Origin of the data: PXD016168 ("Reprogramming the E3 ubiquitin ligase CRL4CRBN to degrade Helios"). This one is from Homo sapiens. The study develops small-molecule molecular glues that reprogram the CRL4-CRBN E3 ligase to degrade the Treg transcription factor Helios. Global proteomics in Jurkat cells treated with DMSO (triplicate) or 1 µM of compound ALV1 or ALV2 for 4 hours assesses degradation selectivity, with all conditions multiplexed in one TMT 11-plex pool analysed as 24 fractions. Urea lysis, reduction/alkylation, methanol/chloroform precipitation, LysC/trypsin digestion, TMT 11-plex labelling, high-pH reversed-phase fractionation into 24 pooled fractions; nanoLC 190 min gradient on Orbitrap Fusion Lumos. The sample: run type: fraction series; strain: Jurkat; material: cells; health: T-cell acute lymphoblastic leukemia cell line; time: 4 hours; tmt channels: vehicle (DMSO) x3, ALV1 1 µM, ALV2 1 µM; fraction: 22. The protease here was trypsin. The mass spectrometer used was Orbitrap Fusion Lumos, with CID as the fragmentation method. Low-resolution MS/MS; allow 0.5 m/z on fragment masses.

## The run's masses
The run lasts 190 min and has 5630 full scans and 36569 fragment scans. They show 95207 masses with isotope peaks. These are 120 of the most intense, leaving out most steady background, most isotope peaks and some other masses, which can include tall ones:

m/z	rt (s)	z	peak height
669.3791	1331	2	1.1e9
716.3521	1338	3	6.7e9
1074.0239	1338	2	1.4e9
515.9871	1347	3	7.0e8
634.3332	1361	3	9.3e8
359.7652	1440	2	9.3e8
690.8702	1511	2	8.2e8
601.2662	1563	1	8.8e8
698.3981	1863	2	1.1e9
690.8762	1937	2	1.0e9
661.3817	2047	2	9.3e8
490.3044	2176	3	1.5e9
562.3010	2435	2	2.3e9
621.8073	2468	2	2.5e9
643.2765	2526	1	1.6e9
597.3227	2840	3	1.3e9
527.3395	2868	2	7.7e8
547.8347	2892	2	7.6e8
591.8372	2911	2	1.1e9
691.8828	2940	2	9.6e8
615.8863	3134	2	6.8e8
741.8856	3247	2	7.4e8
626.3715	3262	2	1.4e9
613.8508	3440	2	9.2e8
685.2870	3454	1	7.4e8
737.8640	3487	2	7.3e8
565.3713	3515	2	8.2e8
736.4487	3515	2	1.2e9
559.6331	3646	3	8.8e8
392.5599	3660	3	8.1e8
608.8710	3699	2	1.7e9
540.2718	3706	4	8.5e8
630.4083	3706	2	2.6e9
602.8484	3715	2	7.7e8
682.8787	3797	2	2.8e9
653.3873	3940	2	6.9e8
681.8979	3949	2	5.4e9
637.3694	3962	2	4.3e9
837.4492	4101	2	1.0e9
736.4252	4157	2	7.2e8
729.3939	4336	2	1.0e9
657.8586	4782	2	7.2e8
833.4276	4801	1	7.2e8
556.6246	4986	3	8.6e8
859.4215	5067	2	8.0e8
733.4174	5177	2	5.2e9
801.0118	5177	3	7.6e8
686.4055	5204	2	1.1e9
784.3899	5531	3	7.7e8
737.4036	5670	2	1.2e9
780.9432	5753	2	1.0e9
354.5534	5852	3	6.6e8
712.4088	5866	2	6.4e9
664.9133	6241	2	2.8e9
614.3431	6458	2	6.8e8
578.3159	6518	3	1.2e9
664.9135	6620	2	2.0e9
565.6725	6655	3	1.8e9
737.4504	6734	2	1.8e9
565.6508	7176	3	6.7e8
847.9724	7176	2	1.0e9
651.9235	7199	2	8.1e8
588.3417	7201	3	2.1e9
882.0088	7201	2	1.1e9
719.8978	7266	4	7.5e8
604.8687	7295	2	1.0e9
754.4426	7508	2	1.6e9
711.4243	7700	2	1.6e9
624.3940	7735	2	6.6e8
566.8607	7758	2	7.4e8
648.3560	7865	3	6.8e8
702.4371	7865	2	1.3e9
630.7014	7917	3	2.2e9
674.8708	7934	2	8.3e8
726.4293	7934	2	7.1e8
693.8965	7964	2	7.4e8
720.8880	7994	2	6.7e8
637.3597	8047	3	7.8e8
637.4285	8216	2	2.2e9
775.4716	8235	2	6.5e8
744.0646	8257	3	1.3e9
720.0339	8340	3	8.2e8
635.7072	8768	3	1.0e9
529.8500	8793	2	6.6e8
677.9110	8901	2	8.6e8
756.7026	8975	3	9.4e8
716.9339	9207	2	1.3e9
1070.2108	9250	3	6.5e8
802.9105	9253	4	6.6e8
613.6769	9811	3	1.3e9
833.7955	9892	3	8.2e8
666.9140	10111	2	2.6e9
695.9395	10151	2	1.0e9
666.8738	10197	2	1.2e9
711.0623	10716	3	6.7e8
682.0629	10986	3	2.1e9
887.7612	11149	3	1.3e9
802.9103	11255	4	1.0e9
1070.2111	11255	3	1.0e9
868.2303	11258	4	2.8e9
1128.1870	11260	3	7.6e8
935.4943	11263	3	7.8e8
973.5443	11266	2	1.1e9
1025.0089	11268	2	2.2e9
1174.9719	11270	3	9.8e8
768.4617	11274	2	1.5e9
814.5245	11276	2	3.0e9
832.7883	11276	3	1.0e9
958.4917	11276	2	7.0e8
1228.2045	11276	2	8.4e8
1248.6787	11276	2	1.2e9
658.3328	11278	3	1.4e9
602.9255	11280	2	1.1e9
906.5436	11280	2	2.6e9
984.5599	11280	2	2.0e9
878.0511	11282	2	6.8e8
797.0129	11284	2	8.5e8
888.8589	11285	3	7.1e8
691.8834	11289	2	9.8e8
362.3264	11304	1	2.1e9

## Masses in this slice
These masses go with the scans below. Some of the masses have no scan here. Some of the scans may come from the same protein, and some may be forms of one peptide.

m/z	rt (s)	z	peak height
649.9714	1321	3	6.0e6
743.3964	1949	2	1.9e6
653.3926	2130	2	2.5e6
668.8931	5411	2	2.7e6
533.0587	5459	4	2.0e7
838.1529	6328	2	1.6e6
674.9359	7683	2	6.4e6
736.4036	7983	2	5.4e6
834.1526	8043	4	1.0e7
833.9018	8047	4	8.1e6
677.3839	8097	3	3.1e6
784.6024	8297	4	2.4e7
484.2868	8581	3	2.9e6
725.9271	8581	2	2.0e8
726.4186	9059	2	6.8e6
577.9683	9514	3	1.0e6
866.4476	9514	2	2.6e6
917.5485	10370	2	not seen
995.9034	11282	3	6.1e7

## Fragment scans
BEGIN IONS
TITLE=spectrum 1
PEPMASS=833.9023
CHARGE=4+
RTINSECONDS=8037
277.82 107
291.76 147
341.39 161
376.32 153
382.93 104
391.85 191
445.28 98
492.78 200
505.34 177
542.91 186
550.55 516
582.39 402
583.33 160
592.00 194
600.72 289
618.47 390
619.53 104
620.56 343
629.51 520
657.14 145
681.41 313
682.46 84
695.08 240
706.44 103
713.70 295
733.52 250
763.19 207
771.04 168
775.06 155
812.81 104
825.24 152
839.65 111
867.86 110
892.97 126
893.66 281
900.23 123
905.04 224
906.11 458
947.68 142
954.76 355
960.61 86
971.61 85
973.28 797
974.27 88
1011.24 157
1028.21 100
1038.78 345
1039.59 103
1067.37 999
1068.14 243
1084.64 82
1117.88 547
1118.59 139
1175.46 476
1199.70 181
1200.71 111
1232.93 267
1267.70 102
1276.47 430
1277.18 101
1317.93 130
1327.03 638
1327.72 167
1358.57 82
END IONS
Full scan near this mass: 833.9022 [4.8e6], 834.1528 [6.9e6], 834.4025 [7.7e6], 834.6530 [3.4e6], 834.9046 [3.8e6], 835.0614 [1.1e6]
Annotation:
m/z 376.32: y1 +K[+229.1629]
m/z 505.34: y2 +E
m/z 618.47: y3 +L
m/z 733.52: y4 +D
m/z 947.68: y6 +DV
m/z 1084.64: y7 +H
m/z 542.91: y7^2+
m/z 1199.70: y8 +D
m/z 657.14: y9^2+ +I
m/z 713.70: y10^2+ +L
m/z 763.19: y11^2+ +V
m/z 892.97: y13^2+ +EM
m/z 973.28: y14^2+ +C[+57.0215]
m/z 1038.78: y15^2+ +M
m/z 1117.88: y17^2+ +TG
m/z 1175.46: y18^2+ +D
m/z 1232.93: y19^2+ +D
m/z 1276.47: y20^2+ +S
m/z 1327.03: y21^2+ +T
m/z 445.28: b2 +[+229.1629]-QS
m/z 582.39: b3 +H
m/z 291.76: b3^2+
m/z 681.41: b4 +V
m/z 341.39: b4^2+
m/z 391.85: b5^2+ +T
m/z 492.78: b7^2+ +SD
m/z 550.55: b8^2+ +D
m/z 629.51: b10^2+ +TG
m/z 695.08: b11^2+ +M
m/z 775.06: b12^2+ +C[+57.0215]
m/z 839.65: b13^2+ +E
m/z 905.04: b14^2+ +M
m/z 954.76: b15^2+ +V
m/z 1011.24: b16^2+ +L
m/z 1358.57: b22^2+
m/z 906.11: b22^3+
m/z 1067.37: y16^2+ or b17^2+
m/z 583.33: b3 13C
m/z 619.53: y3 13C
m/z 682.46: b4 13C
Best match: [+229.1629]-QSHVTSDDTGMC[+57.0215]EMVLIDHDVDLEK[+229.1629]
Conf.: very strong, 99%
Could also be: none close
Source protein: Target of rapamycin complex 2 subunit MAPKAP1 (MAPKAP1, Q9BPZ7)

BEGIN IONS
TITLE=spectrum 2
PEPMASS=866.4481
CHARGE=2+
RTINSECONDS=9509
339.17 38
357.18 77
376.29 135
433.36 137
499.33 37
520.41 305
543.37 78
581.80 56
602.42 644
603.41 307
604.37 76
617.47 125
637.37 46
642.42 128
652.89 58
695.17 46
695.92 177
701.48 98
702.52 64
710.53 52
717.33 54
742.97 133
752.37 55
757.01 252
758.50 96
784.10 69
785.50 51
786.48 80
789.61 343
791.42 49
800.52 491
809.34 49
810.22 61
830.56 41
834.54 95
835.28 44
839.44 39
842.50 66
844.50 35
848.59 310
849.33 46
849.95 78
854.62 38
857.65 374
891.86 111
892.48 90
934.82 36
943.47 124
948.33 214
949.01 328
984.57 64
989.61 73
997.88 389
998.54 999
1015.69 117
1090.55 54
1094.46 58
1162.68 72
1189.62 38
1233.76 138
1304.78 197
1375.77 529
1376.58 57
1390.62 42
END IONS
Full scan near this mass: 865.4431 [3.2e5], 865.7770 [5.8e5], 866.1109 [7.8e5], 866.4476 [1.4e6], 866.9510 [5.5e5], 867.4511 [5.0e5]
Annotation:
m/z 357.18: y3 +HSN
m/z 499.33: y5 +AA
m/z 717.33: y7 +FA
m/z 943.47: y9 +PE
m/z 1090.55: y10 +F
m/z 1189.62: y11 +V
m/z 543.37: b3 +[+229.1629]-ALE
m/z 642.42: b4 +V
m/z 789.61: b5 +F
m/z 1015.69: b7 +PE
m/z 1162.68: b8 +F
m/z 1233.76: b9 +A
m/z 1304.78: b10 +A
m/z 1375.77: b11 +A
m/z 757.01: b12^2+ +H
m/z 800.52: b13^2+ +S
m/z 339.17: y3-18
m/z 857.65: precursor-18^2+
m/z 1376.58: b11 13C
Best match: [+229.1629]-ALEVFPEFAAAHSN
Conf.: very strong, 99%
Could also be: none close
Source protein: UDP-N-acetylglucosamine--peptide N-acetylglucosaminyltransferase 110 kDa subunit (OGT, O15294)

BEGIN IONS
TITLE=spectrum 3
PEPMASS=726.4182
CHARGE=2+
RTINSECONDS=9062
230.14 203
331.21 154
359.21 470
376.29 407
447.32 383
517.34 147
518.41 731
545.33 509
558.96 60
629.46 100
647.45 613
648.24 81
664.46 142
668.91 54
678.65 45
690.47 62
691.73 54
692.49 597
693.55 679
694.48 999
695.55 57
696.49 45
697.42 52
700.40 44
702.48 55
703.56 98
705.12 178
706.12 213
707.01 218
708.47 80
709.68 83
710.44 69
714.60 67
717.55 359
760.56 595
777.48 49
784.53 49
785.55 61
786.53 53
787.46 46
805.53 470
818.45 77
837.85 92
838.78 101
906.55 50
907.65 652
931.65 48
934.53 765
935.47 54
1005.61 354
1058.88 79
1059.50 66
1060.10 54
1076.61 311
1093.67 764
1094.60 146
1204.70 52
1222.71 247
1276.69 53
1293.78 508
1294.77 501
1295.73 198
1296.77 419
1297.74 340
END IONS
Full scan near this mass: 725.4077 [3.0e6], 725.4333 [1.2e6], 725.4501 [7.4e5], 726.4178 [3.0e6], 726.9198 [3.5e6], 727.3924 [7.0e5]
Annotation:
m/z 376.29: y1 +K[+229.1629]
m/z 447.32: y2 +A
m/z 518.41: y3 +A
m/z 647.45: y4 +Q[+0.9840]
m/z 760.56: y5 +L
m/z 907.65: y6 +F
m/z 1093.67: y7 +W
m/z 359.21: b1 +[+229.1629]-E
m/z 545.33: b2 +W
m/z 692.49: b3 +F
m/z 805.53: b4 +L
m/z 934.53: b5 +Q[+0.9840]
m/z 1005.61: b6 +A
m/z 1076.61: b7 +A
m/z 629.46: y4-18
m/z 1059.50: b7-17
m/z 331.21: a1
m/z 517.34: a2
m/z 664.46: a3
m/z 777.48: a4
m/z 906.55: a5
m/z 717.55: precursor-18^2+
m/z 935.47: b5 13C
m/z 1094.60: y7 13C
Best match: [+229.1629]-EWFLQ[+0.9840]AAK[+229.1629]
Conf.: very strong, 99%
Could also be: none close
Source protein: Glucose-6-phosphate isomerase (GPI, P06744)

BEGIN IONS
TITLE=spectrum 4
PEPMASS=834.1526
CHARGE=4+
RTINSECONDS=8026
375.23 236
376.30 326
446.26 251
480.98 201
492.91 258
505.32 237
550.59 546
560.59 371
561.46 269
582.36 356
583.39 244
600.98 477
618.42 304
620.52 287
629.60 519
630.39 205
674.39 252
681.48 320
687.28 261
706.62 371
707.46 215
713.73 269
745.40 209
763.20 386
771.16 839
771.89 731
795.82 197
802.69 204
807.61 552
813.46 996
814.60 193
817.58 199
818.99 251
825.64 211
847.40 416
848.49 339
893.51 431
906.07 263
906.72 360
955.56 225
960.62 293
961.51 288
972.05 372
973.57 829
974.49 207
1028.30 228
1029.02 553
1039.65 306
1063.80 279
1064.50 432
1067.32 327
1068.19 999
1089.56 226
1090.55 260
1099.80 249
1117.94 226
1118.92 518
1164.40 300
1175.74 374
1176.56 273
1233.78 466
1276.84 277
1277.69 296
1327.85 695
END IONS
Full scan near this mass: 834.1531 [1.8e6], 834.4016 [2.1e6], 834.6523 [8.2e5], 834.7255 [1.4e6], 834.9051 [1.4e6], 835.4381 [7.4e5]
Annotation:
m/z 376.30: y1 +K[+229.1629]
m/z 505.32: y2 +E
m/z 618.42: y3 +L
m/z 713.73: y10^2+
m/z 763.20: y11^2+ +V
m/z 1117.94: y17^2+
m/z 582.36: b3 +[+229.1629]-QSH
m/z 681.48: b4 +V
m/z 492.91: b7^2+ +TSD
m/z 550.59: b8^2+ +D
m/z 600.98: b9^2+ +T
m/z 629.60: b10^2+ +G
m/z 906.07: b22^3+
m/z 1067.32: y16^2+ or b17^2+
Best match: [+229.1629]-QSHVTSDDTGMC[+57.0215]EMVLIDHDVDLEK[+229.1629] selected as M+1
Conf.: strong, 95%
Could also be: none close
Source protein: Target of rapamycin complex 2 subunit MAPKAP1 (MAPKAP1, Q9BPZ7)

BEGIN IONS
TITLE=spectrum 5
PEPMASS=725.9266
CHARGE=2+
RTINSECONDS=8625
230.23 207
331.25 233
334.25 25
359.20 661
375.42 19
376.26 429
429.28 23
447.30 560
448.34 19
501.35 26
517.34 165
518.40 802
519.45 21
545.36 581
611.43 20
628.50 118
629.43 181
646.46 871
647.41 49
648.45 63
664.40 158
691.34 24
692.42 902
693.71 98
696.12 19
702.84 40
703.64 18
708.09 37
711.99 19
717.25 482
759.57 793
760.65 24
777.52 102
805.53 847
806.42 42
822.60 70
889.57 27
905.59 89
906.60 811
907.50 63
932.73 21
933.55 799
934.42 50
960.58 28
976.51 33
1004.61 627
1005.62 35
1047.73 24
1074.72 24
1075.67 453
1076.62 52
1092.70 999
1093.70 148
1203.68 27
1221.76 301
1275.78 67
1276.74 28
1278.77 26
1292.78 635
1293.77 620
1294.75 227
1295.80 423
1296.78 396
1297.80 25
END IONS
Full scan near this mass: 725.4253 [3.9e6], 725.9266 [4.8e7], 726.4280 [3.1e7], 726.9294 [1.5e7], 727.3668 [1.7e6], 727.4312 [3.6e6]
Relative to scan 3, the neutral mass is about 0.98 Da lighter. Recurring here: that scan's b1, b2, b3, b4, y1, y2 and y3.
Annotation:
m/z 376.26: y1 +K[+229.1629]
m/z 447.30: y2 +A
m/z 518.40: y3 +A
m/z 646.46: y4 +Q
m/z 759.57: y5 +L
m/z 906.60: y6 +F
m/z 1092.70: y7 +W
m/z 359.20: b1 +[+229.1629]-E
m/z 545.36: b2 +W
m/z 692.42: b3 +F
m/z 805.53: b4 +L
m/z 933.55: b5 +Q
m/z 1004.61: b6 +A
m/z 1075.67: b7 +A
m/z 429.28: y2-18
m/z 501.35: y3-17
m/z 628.50: y4-18
m/z 629.43: y4-17
m/z 889.57: y6-17
m/z 1074.72: y7-18
m/z 331.25: a1
m/z 517.34: a2
m/z 664.40: a3
m/z 777.52: a4
m/z 905.59: a5
m/z 976.51: a6
m/z 1047.73: a7
m/z 717.25: precursor-18^2+
m/z 448.34: y2 13C
m/z 519.45: y3 13C
m/z 647.41: y4 13C
m/z 760.65: y5 13C
m/z 806.42: b4 13C
m/z 907.50: y6 13C
m/z 934.42: b5 13C
m/z 1005.62: b6 13C
m/z 1076.62: b7 13C
m/z 1093.70: y7 13C
Best match: [+229.1629]-EWFLQAAK[+229.1629]
Conf.: very strong, 99%
Could also be: none close
Source protein: Glucose-6-phosphate isomerase (GPI, P06744)

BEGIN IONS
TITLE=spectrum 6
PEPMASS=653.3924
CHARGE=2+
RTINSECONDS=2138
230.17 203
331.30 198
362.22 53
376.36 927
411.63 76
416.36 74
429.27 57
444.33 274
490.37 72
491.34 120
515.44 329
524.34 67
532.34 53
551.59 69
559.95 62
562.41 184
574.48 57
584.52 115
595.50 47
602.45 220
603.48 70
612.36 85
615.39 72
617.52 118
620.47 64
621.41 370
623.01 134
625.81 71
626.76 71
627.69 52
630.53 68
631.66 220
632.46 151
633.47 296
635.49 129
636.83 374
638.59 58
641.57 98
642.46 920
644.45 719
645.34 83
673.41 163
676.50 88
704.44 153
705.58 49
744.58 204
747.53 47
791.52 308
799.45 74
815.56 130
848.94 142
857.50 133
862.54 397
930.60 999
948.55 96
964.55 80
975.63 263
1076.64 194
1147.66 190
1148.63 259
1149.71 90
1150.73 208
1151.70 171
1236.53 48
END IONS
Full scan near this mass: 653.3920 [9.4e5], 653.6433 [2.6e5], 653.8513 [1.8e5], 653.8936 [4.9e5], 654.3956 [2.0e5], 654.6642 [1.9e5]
Annotation:
m/z 376.36: y1 +K[+229.1629]
m/z 633.47: y3 +QE
m/z 704.44: y4 +A
m/z 791.52: y5 +S
m/z 515.44: b3 +[+229.1629]-VVS
m/z 602.45: b4 +S
m/z 673.41: b5 +A
m/z 930.60: b7 +QE
m/z 615.39: y3-18
m/z 584.52: b4-18
m/z 574.48: a4
m/z 644.45: precursor-18^2+
m/z 603.48: b4 13C
m/z 705.58: y4 13C
Best match: [+229.1629]-VVSSAQEK[+229.1629]
Conf.: very weak, 35%
Could also be: none close
Source protein: 5-phosphohydroxy-L-lysine phospho-lyase (PHYKPL, Q8IUZ5), if the peptide is right

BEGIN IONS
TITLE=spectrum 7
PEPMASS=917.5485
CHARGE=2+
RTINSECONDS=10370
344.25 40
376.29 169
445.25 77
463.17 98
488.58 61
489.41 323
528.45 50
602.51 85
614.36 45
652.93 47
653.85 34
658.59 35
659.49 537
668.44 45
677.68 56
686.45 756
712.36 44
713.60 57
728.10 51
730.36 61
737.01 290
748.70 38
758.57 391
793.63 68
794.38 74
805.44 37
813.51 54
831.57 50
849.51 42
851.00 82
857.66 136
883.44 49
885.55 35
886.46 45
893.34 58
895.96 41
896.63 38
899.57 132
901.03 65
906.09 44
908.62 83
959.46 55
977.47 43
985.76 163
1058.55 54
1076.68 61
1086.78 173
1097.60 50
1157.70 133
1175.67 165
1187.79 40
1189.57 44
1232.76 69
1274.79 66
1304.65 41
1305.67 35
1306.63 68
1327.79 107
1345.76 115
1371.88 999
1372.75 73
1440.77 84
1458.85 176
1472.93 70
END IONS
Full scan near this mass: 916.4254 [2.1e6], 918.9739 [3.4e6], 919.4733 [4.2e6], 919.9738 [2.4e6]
Annotation:
m/z 376.29: y1 +K[+229.1629]
m/z 489.41: y2 +L
m/z 602.51: y3 +I
m/z 659.49: y4 +G
m/z 758.57: y5 +V
m/z 857.66: y6 +V
m/z 985.76: y7 +Q
m/z 1086.78: y8 +T
m/z 1187.79: y9 +T
m/z 1274.79: y10 +S
m/z 1371.88: y11 +P
m/z 686.45: y11^2+
m/z 1472.93: y12 +T
m/z 737.01: y12^2+
m/z 793.63: y13^2+ +I
m/z 463.17: b4
m/z 849.51: b8
m/z 977.47: b9 +Q
m/z 1076.68: b10 +V
m/z 1175.67: b11 +V
m/z 1232.76: b12 +G
m/z 1345.76: b13 +I
m/z 1458.85: b14 +L
m/z 344.25: b3-18
m/z 445.25: b4-18
m/z 730.36: b7-18
m/z 831.57: b8-18
m/z 959.46: b9-18
m/z 1058.55: b10-18
m/z 1157.70: b11-18
m/z 1327.79: b13-18
m/z 1440.77: b14-18
m/z 908.62: precursor-18^2+
m/z 1372.75: y11 13C
Best match: FTITPSTTQVVGILK[+229.1629]
Conf.: very strong, 99%
Could also be: none close
Source protein: F-actin-capping protein subunit alpha-2 (CAPZA2, P47755)

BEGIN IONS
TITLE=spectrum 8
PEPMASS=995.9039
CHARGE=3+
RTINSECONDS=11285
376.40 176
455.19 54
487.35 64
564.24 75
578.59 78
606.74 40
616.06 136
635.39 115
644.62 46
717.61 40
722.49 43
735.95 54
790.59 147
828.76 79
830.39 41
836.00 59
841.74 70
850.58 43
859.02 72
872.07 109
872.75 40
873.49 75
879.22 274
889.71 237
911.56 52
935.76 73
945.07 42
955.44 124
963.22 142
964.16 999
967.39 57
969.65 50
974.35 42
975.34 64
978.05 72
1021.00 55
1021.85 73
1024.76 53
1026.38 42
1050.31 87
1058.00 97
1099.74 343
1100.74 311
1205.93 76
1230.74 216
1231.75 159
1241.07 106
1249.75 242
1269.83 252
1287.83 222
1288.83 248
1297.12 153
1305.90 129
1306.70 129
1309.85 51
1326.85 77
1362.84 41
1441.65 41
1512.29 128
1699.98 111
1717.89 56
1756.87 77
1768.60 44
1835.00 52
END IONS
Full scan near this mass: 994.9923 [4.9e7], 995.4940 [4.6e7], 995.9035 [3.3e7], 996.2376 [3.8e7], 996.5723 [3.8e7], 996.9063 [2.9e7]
Annotation:
m/z 376.40: y1 +K[+229.1629]
m/z 790.59: y5
m/z 889.71: y6 +V
m/z 1230.74: y9 +PLM
m/z 616.06: y9^2+
m/z 1287.83: y10 +G
m/z 644.62: y10^2+
m/z 830.39: y14^2+
m/z 859.02: y15^2+ +G
m/z 1058.00: y19^2+
m/z 1099.74: b8
m/z 1269.83: b10 +GI
m/z 1326.85: b11 +G
m/z 735.95: b13^2+ +GS
m/z 1305.90: b24^2+
m/z 1699.98: y15-17
m/z 969.65: b7-17
m/z 1309.85: b11-17
m/z 1835.00: b17-18
m/z 635.39: b10^2+ or y10-18^2+
m/z 1231.75: y9 13C
Best match: [+229.1629]-TITDVINIGIGGSDLGPLMVTEALK[+229.1629]
Conf.: strong, 90%
Could also be: none close
Source protein: Glucose-6-phosphate isomerase (GPI, P06744)

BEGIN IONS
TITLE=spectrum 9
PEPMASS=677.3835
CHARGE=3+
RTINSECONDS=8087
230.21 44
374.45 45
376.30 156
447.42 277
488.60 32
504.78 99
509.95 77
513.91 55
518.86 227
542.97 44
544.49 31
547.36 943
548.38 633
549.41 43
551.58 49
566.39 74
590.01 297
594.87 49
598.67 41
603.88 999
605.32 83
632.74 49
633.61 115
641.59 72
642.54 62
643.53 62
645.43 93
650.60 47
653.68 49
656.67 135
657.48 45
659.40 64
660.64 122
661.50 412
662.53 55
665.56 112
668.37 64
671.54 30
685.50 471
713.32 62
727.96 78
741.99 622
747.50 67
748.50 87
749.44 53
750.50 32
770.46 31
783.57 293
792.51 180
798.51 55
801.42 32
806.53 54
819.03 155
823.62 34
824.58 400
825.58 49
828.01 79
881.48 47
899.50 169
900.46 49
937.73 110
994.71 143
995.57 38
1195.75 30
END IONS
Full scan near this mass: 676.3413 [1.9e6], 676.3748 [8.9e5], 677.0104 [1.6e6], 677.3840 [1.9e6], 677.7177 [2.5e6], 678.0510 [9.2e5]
Annotation:
m/z 376.30: y1 +K[+229.1629]
m/z 447.42: y2 +A
m/z 548.38: y3 +T
m/z 661.50: y4 +L
m/z 824.58: y5 +Y
m/z 937.73: y6 +L
m/z 994.71: y7 +G
m/z 566.39: y8^2+ +H
m/z 798.51: b4
m/z 899.50: b5 +T
m/z 518.86: b6^2+ +H
m/z 547.36: b7^2+ +G
m/z 603.88: b8^2+ +L
m/z 741.99: b10^2+ +YL
m/z 792.51: b11^2+ +T
m/z 643.53: y4-18
m/z 806.53: y5-18
m/z 881.48: b5-18
m/z 594.87: b8-18^2+
m/z 783.57: b11-18^2+
m/z 819.03: b12-18^2+
m/z 770.46: a4
m/z 685.50: b9^2+ or b3
m/z 549.41: y3 13C
m/z 662.53: y4 13C
m/z 825.58: y5 13C
m/z 900.46: b5 13C
m/z 995.57: y7 13C
Best match: [+229.1629]-EYYLTHGLYLTAK[+229.1629]
Conf.: very strong, 99%
Could also be: none close
Source protein: GPI-anchor transamidase component PIGU (PIGU, Q9H490)

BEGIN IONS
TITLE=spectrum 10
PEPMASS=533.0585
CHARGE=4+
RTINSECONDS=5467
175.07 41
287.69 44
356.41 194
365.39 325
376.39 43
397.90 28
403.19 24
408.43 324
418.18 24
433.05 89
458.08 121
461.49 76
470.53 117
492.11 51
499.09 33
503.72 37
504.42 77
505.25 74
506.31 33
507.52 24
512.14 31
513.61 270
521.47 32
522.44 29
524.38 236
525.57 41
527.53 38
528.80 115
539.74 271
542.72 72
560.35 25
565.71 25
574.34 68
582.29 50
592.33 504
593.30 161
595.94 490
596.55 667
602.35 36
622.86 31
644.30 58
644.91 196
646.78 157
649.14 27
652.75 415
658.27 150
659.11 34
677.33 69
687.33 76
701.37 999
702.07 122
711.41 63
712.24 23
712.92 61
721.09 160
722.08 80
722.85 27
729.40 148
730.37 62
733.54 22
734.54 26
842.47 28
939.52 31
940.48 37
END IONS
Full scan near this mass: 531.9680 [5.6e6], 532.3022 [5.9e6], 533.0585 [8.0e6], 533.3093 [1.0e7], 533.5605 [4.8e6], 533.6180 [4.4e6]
Annotation:
m/z 175.07: y1 +R
m/z 418.18: y3 +QD
m/z 592.33: y5 +SS
m/z 729.40: y6 +H
m/z 365.39: y6^2+
m/z 842.47: y7 +L
m/z 939.52: y8 +P
m/z 470.53: y8^2+
m/z 658.27: y11^2+ +VYL
m/z 408.43: b3^2+ +[+229.1629]-K[+229.1629]ID
m/z 458.08: b4^2+ +V
m/z 539.74: b5^2+ +Y
m/z 595.94: b6^2+ +L
m/z 644.91: b7^2+ +P
m/z 701.37: b8^2+ +L
m/z 513.61: b9^3+ +H
m/z 652.75: b13^3+
m/z 574.34: y5-18
m/z 711.41: y6-18
m/z 433.05: y11-18^3+
m/z 528.80: precursor-18^4+
m/z 593.30: y5 13C
m/z 712.24: y6-18 13C
m/z 730.37: y6 13C
Best match: [+229.1629]-K[+229.1629]IDVYLPLHSSQDR
Conf.: very strong, 99%
Could also be: none close
Source protein: Target of rapamycin complex 2 subunit MAPKAP1 (MAPKAP1, Q9BPZ7)

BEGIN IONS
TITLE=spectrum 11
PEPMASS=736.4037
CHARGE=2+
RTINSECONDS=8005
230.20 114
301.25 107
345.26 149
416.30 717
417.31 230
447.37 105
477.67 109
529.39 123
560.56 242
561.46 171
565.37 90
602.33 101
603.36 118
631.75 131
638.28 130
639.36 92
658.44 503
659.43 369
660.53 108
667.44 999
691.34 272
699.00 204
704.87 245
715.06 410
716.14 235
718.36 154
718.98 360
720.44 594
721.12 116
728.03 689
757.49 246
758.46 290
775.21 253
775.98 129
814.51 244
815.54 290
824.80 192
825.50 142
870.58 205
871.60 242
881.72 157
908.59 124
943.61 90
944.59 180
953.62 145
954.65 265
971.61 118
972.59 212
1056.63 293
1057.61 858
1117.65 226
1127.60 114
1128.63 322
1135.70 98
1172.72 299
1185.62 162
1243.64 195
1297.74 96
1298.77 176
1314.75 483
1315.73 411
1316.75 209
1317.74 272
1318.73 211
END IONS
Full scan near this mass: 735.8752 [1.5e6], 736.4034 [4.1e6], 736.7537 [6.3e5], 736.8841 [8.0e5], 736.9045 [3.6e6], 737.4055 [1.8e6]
Annotation:
m/z 602.33: y4
m/z 814.51: y6 +VL
m/z 943.61: y7 +E
m/z 1056.63: y8 +L
m/z 301.25: b1 +[+229.1629]-A
m/z 416.30: b2 +D
m/z 529.39: b3 +L
m/z 658.44: b4 +E
m/z 757.49: b5 +V
m/z 870.58: b6 +L
m/z 971.61: b7 +T
m/z 1297.74: b9 +YY
m/z 953.62: b7-18
m/z 417.31: b2 13C
Best match: [+229.1629]-ADLEVLTYYR
Conf.: very strong, 99%
Could also be: none close
Source protein: Inositol 1,4,5-trisphosphate-gated calcium channel ITPR2 (ITPR2, Q14571)

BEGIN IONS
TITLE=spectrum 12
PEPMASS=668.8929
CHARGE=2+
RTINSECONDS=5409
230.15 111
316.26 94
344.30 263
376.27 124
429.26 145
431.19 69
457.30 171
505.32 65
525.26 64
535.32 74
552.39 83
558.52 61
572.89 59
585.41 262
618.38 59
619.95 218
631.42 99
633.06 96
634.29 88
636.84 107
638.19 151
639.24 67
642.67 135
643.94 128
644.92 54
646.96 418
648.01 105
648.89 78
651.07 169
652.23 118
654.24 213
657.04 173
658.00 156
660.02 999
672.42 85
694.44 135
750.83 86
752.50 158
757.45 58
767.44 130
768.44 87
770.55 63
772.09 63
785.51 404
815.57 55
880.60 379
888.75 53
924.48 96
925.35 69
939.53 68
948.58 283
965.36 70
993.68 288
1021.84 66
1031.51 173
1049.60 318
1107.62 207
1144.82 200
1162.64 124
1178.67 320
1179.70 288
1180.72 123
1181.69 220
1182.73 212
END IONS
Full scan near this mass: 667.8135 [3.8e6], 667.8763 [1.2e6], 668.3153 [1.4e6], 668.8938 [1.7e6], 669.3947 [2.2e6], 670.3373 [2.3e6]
Annotation:
m/z 552.39: y4
m/z 752.50: y6 +SI
m/z 880.60: y7 +Q
m/z 993.68: y8 +I
m/z 344.30: b1 +[+229.1629]-N
m/z 457.30: b2 +I
m/z 585.41: b3 +Q
m/z 672.42: b4 +S
m/z 785.51: b5 +I
m/z 948.58: b6 +Y
m/z 1049.60: b7 +T
m/z 1162.64: b8 +I
m/z 535.32: y4-17
m/z 767.44: b5-18
m/z 316.26: a1
m/z 429.26: a2
m/z 757.45: a5
m/z 660.02: precursor-18^2+
Best match: [+229.1629]-NIQSIYTIR
Conf.: very strong, 99%
Could also be: none close
Source protein: Focadhesin (FOCAD, Q5VW36)

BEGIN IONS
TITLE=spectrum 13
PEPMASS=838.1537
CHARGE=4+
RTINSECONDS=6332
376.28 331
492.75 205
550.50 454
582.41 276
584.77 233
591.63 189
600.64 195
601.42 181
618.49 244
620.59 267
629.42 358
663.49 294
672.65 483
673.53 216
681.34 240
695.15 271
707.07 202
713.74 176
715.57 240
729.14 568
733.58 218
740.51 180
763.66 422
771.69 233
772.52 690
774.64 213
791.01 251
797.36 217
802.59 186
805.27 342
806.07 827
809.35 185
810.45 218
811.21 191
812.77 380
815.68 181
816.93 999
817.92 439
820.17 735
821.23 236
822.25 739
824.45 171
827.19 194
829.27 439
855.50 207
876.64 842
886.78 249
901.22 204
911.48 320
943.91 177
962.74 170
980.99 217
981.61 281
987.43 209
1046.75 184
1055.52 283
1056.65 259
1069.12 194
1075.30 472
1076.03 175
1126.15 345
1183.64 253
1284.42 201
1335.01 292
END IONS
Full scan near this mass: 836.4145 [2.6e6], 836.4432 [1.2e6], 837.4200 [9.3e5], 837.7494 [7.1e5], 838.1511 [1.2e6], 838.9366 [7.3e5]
Annotation:
m/z 376.28: y1 +K[+229.1629]
m/z 618.49: y3 +LE
m/z 733.58: y4 +D
m/z 901.22: y13^2+
m/z 980.99: y14^2+ +C[+57.0215]
m/z 1046.75: y15^2+ +M
m/z 1284.42: y20^2+
m/z 1335.01: y21^2+ +T
m/z 582.41: b3 +[+229.1629]-QSH
m/z 681.34: b4 +V
m/z 492.75: b7^2+ +TSD
m/z 550.50: b8^2+ +D
m/z 629.42: b10^2+ +TG
m/z 695.15: b11^2+ +M
m/z 962.74: b15^2+
m/z 911.48: b22^3+
m/z 1075.30: y16^2+ or b17^2+
Best match: [+229.1629]-QSHVTSDDTGMC[+57.0215]EM[+15.9949]VLIDHDVDLEK[+229.1629] selected as M+1
Conf.: strong, 95%
Could also be: none close
Source protein: Target of rapamycin complex 2 subunit MAPKAP1 (MAPKAP1, Q9BPZ7)

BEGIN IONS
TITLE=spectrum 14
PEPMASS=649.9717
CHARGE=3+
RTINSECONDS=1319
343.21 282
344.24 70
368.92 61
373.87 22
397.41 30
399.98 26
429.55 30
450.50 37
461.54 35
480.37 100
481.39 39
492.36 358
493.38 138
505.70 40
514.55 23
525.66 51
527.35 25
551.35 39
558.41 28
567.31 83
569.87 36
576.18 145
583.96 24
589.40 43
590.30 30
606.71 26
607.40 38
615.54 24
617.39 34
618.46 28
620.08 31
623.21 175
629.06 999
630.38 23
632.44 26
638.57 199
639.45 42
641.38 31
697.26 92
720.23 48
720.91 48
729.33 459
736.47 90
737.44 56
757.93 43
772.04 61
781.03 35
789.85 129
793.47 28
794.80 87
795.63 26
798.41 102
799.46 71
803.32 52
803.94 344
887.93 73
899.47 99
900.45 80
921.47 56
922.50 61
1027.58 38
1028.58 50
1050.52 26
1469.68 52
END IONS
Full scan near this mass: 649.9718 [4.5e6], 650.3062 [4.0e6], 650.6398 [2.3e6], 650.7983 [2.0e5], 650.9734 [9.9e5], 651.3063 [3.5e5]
Annotation:
m/z 343.21: y3 +PAR
m/z 480.37: y4 +H
m/z 551.35: y5 +A
m/z 638.57: y6 +S
m/z 798.41: y7 +C[+57.0215]
m/z 399.98: y7^2+
m/z 899.47: y8 +T
m/z 450.50: y8^2+
m/z 1027.58: y9 +Q
m/z 514.55: y9^2+
m/z 492.36: b2 +[+229.1629]-FD
m/z 589.40: b3 +P
m/z 736.47: b4 +M[+15.9949]
m/z 793.47: b5 +G
m/z 921.47: b6 +Q
m/z 576.18: b8^2+ +QT
m/z 794.80: b12-18^2+ or b12-17^2+
m/z 481.39: y4 13C
m/z 493.38: b2 13C
m/z 639.45: y6 13C
m/z 737.44: b4 13C
Best match: [+229.1629]-FDPM[+15.9949]GQQTC[+57.0215]SAHPAR
Conf.: very strong, 99%
Could also be: none close
Source protein: H/ACA ribonucleoprotein complex subunit 3 (NOP10, Q9NPE3)

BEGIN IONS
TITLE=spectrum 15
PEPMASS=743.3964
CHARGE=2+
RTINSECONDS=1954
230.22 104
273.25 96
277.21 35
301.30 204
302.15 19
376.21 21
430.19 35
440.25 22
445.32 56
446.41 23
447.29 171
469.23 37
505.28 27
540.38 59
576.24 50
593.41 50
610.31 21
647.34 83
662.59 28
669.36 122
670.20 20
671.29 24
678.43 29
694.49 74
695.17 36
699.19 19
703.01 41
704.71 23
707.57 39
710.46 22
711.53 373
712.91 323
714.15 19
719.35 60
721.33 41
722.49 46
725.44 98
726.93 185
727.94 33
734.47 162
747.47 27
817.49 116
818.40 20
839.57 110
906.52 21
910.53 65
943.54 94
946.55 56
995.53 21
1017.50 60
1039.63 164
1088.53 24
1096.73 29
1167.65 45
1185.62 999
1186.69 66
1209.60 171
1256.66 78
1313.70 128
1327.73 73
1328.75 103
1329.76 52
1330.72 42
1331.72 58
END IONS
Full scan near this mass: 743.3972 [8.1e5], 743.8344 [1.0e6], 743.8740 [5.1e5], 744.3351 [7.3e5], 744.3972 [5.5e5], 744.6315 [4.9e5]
Annotation:
m/z 447.29: y5
m/z 576.24: y6 +E
m/z 647.34: y7 +A
m/z 817.49: y9 +AV
m/z 946.55: y10 +E
m/z 1017.50: y11 +A
m/z 1088.53: y12 +A
m/z 1185.62: y13 +P
m/z 593.41: y13^2+
m/z 301.30: b1 +[+229.1629]-A
m/z 469.23: b3 +PA
m/z 540.38: b4 +A
m/z 669.36: b5 +E
m/z 839.57: b7 +AV
m/z 910.53: b8 +A
m/z 1039.63: b9 +E
m/z 1096.73: b10 +G
m/z 430.19: y5-17
m/z 722.49: b6-18
m/z 273.25: a1
m/z 734.47: precursor-18^2+
m/z 670.20: b5 13C
m/z 818.40: y9 13C
m/z 1186.69: y13 13C
Best match: [+229.1629]-APAAEAVAEGASGR
Conf.: very strong, 99%
Could also be: none close
Source protein: G patch domain and ankyrin repeat-containing protein 1 (GPANK1, O95872)

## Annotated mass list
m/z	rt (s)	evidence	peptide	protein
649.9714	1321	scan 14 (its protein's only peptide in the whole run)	[+229.1629]-FDPM[+15.9949]GQQTC[+57.0215]SAHPAR	NOP10 (rests on one peptide)
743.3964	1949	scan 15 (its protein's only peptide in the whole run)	[+229.1629]-APAAEAVAEGASGR	GPANK1 (rests on one peptide)
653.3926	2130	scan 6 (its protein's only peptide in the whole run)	[+229.1629]-VVSSAQEK[+229.1629] (only a guess)	PHYKPL, if the peptide is right (rests on one peptide)
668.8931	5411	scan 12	[+229.1629]-NIQSIYTIR	FOCAD
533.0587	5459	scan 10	[+229.1629]-K[+229.1629]IDVYLPLHSSQDR	MAPKAP1
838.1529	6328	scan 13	[+229.1629]-QSHVTSDDTGMC[+57.0215]EM[+15.9949]VLIDHDVDLEK[+229.1629] selected as M+1	MAPKAP1
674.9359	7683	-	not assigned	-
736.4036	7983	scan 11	[+229.1629]-ADLEVLTYYR	ITPR2
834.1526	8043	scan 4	[+229.1629]-QSHVTSDDTGMC[+57.0215]EMVLIDHDVDLEK[+229.1629] selected as M+1	MAPKAP1
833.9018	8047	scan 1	[+229.1629]-QSHVTSDDTGMC[+57.0215]EMVLIDHDVDLEK[+229.1629]	MAPKAP1
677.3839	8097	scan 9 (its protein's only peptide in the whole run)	[+229.1629]-EYYLTHGLYLTAK[+229.1629]	PIGU (rests on one peptide)
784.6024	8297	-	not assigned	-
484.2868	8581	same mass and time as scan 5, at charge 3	[+229.1629]-EWFLQAAK[+229.1629]	GPI
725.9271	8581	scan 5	[+229.1629]-EWFLQAAK[+229.1629]	GPI
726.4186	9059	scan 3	[+229.1629]-EWFLQ[+0.9840]AAK[+229.1629]	GPI
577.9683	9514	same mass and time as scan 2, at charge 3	[+229.1629]-ALEVFPEFAAAHSN	OGT
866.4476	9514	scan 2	[+229.1629]-ALEVFPEFAAAHSN	OGT
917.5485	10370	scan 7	FTITPSTTQVVGILK[+229.1629]	CAPZA2
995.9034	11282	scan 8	[+229.1629]-TITDVINIGIGGSDLGPLMVTEALK[+229.1629]	GPI

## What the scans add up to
- Scans 1, 4, 10 and 13: 2 peptides of Target of rapamycin complex 2 subunit MAPKAP1 (MAPKAP1, Q9BPZ7). These scans cover residues 16-40 and 176-189 of its 522 residues.
- Scans 3, 5 and 8: 2 peptides of Glucose-6-phosphate isomerase (GPI, P06744). These scans cover residues 148-172 and 227-234 of its 558 residues.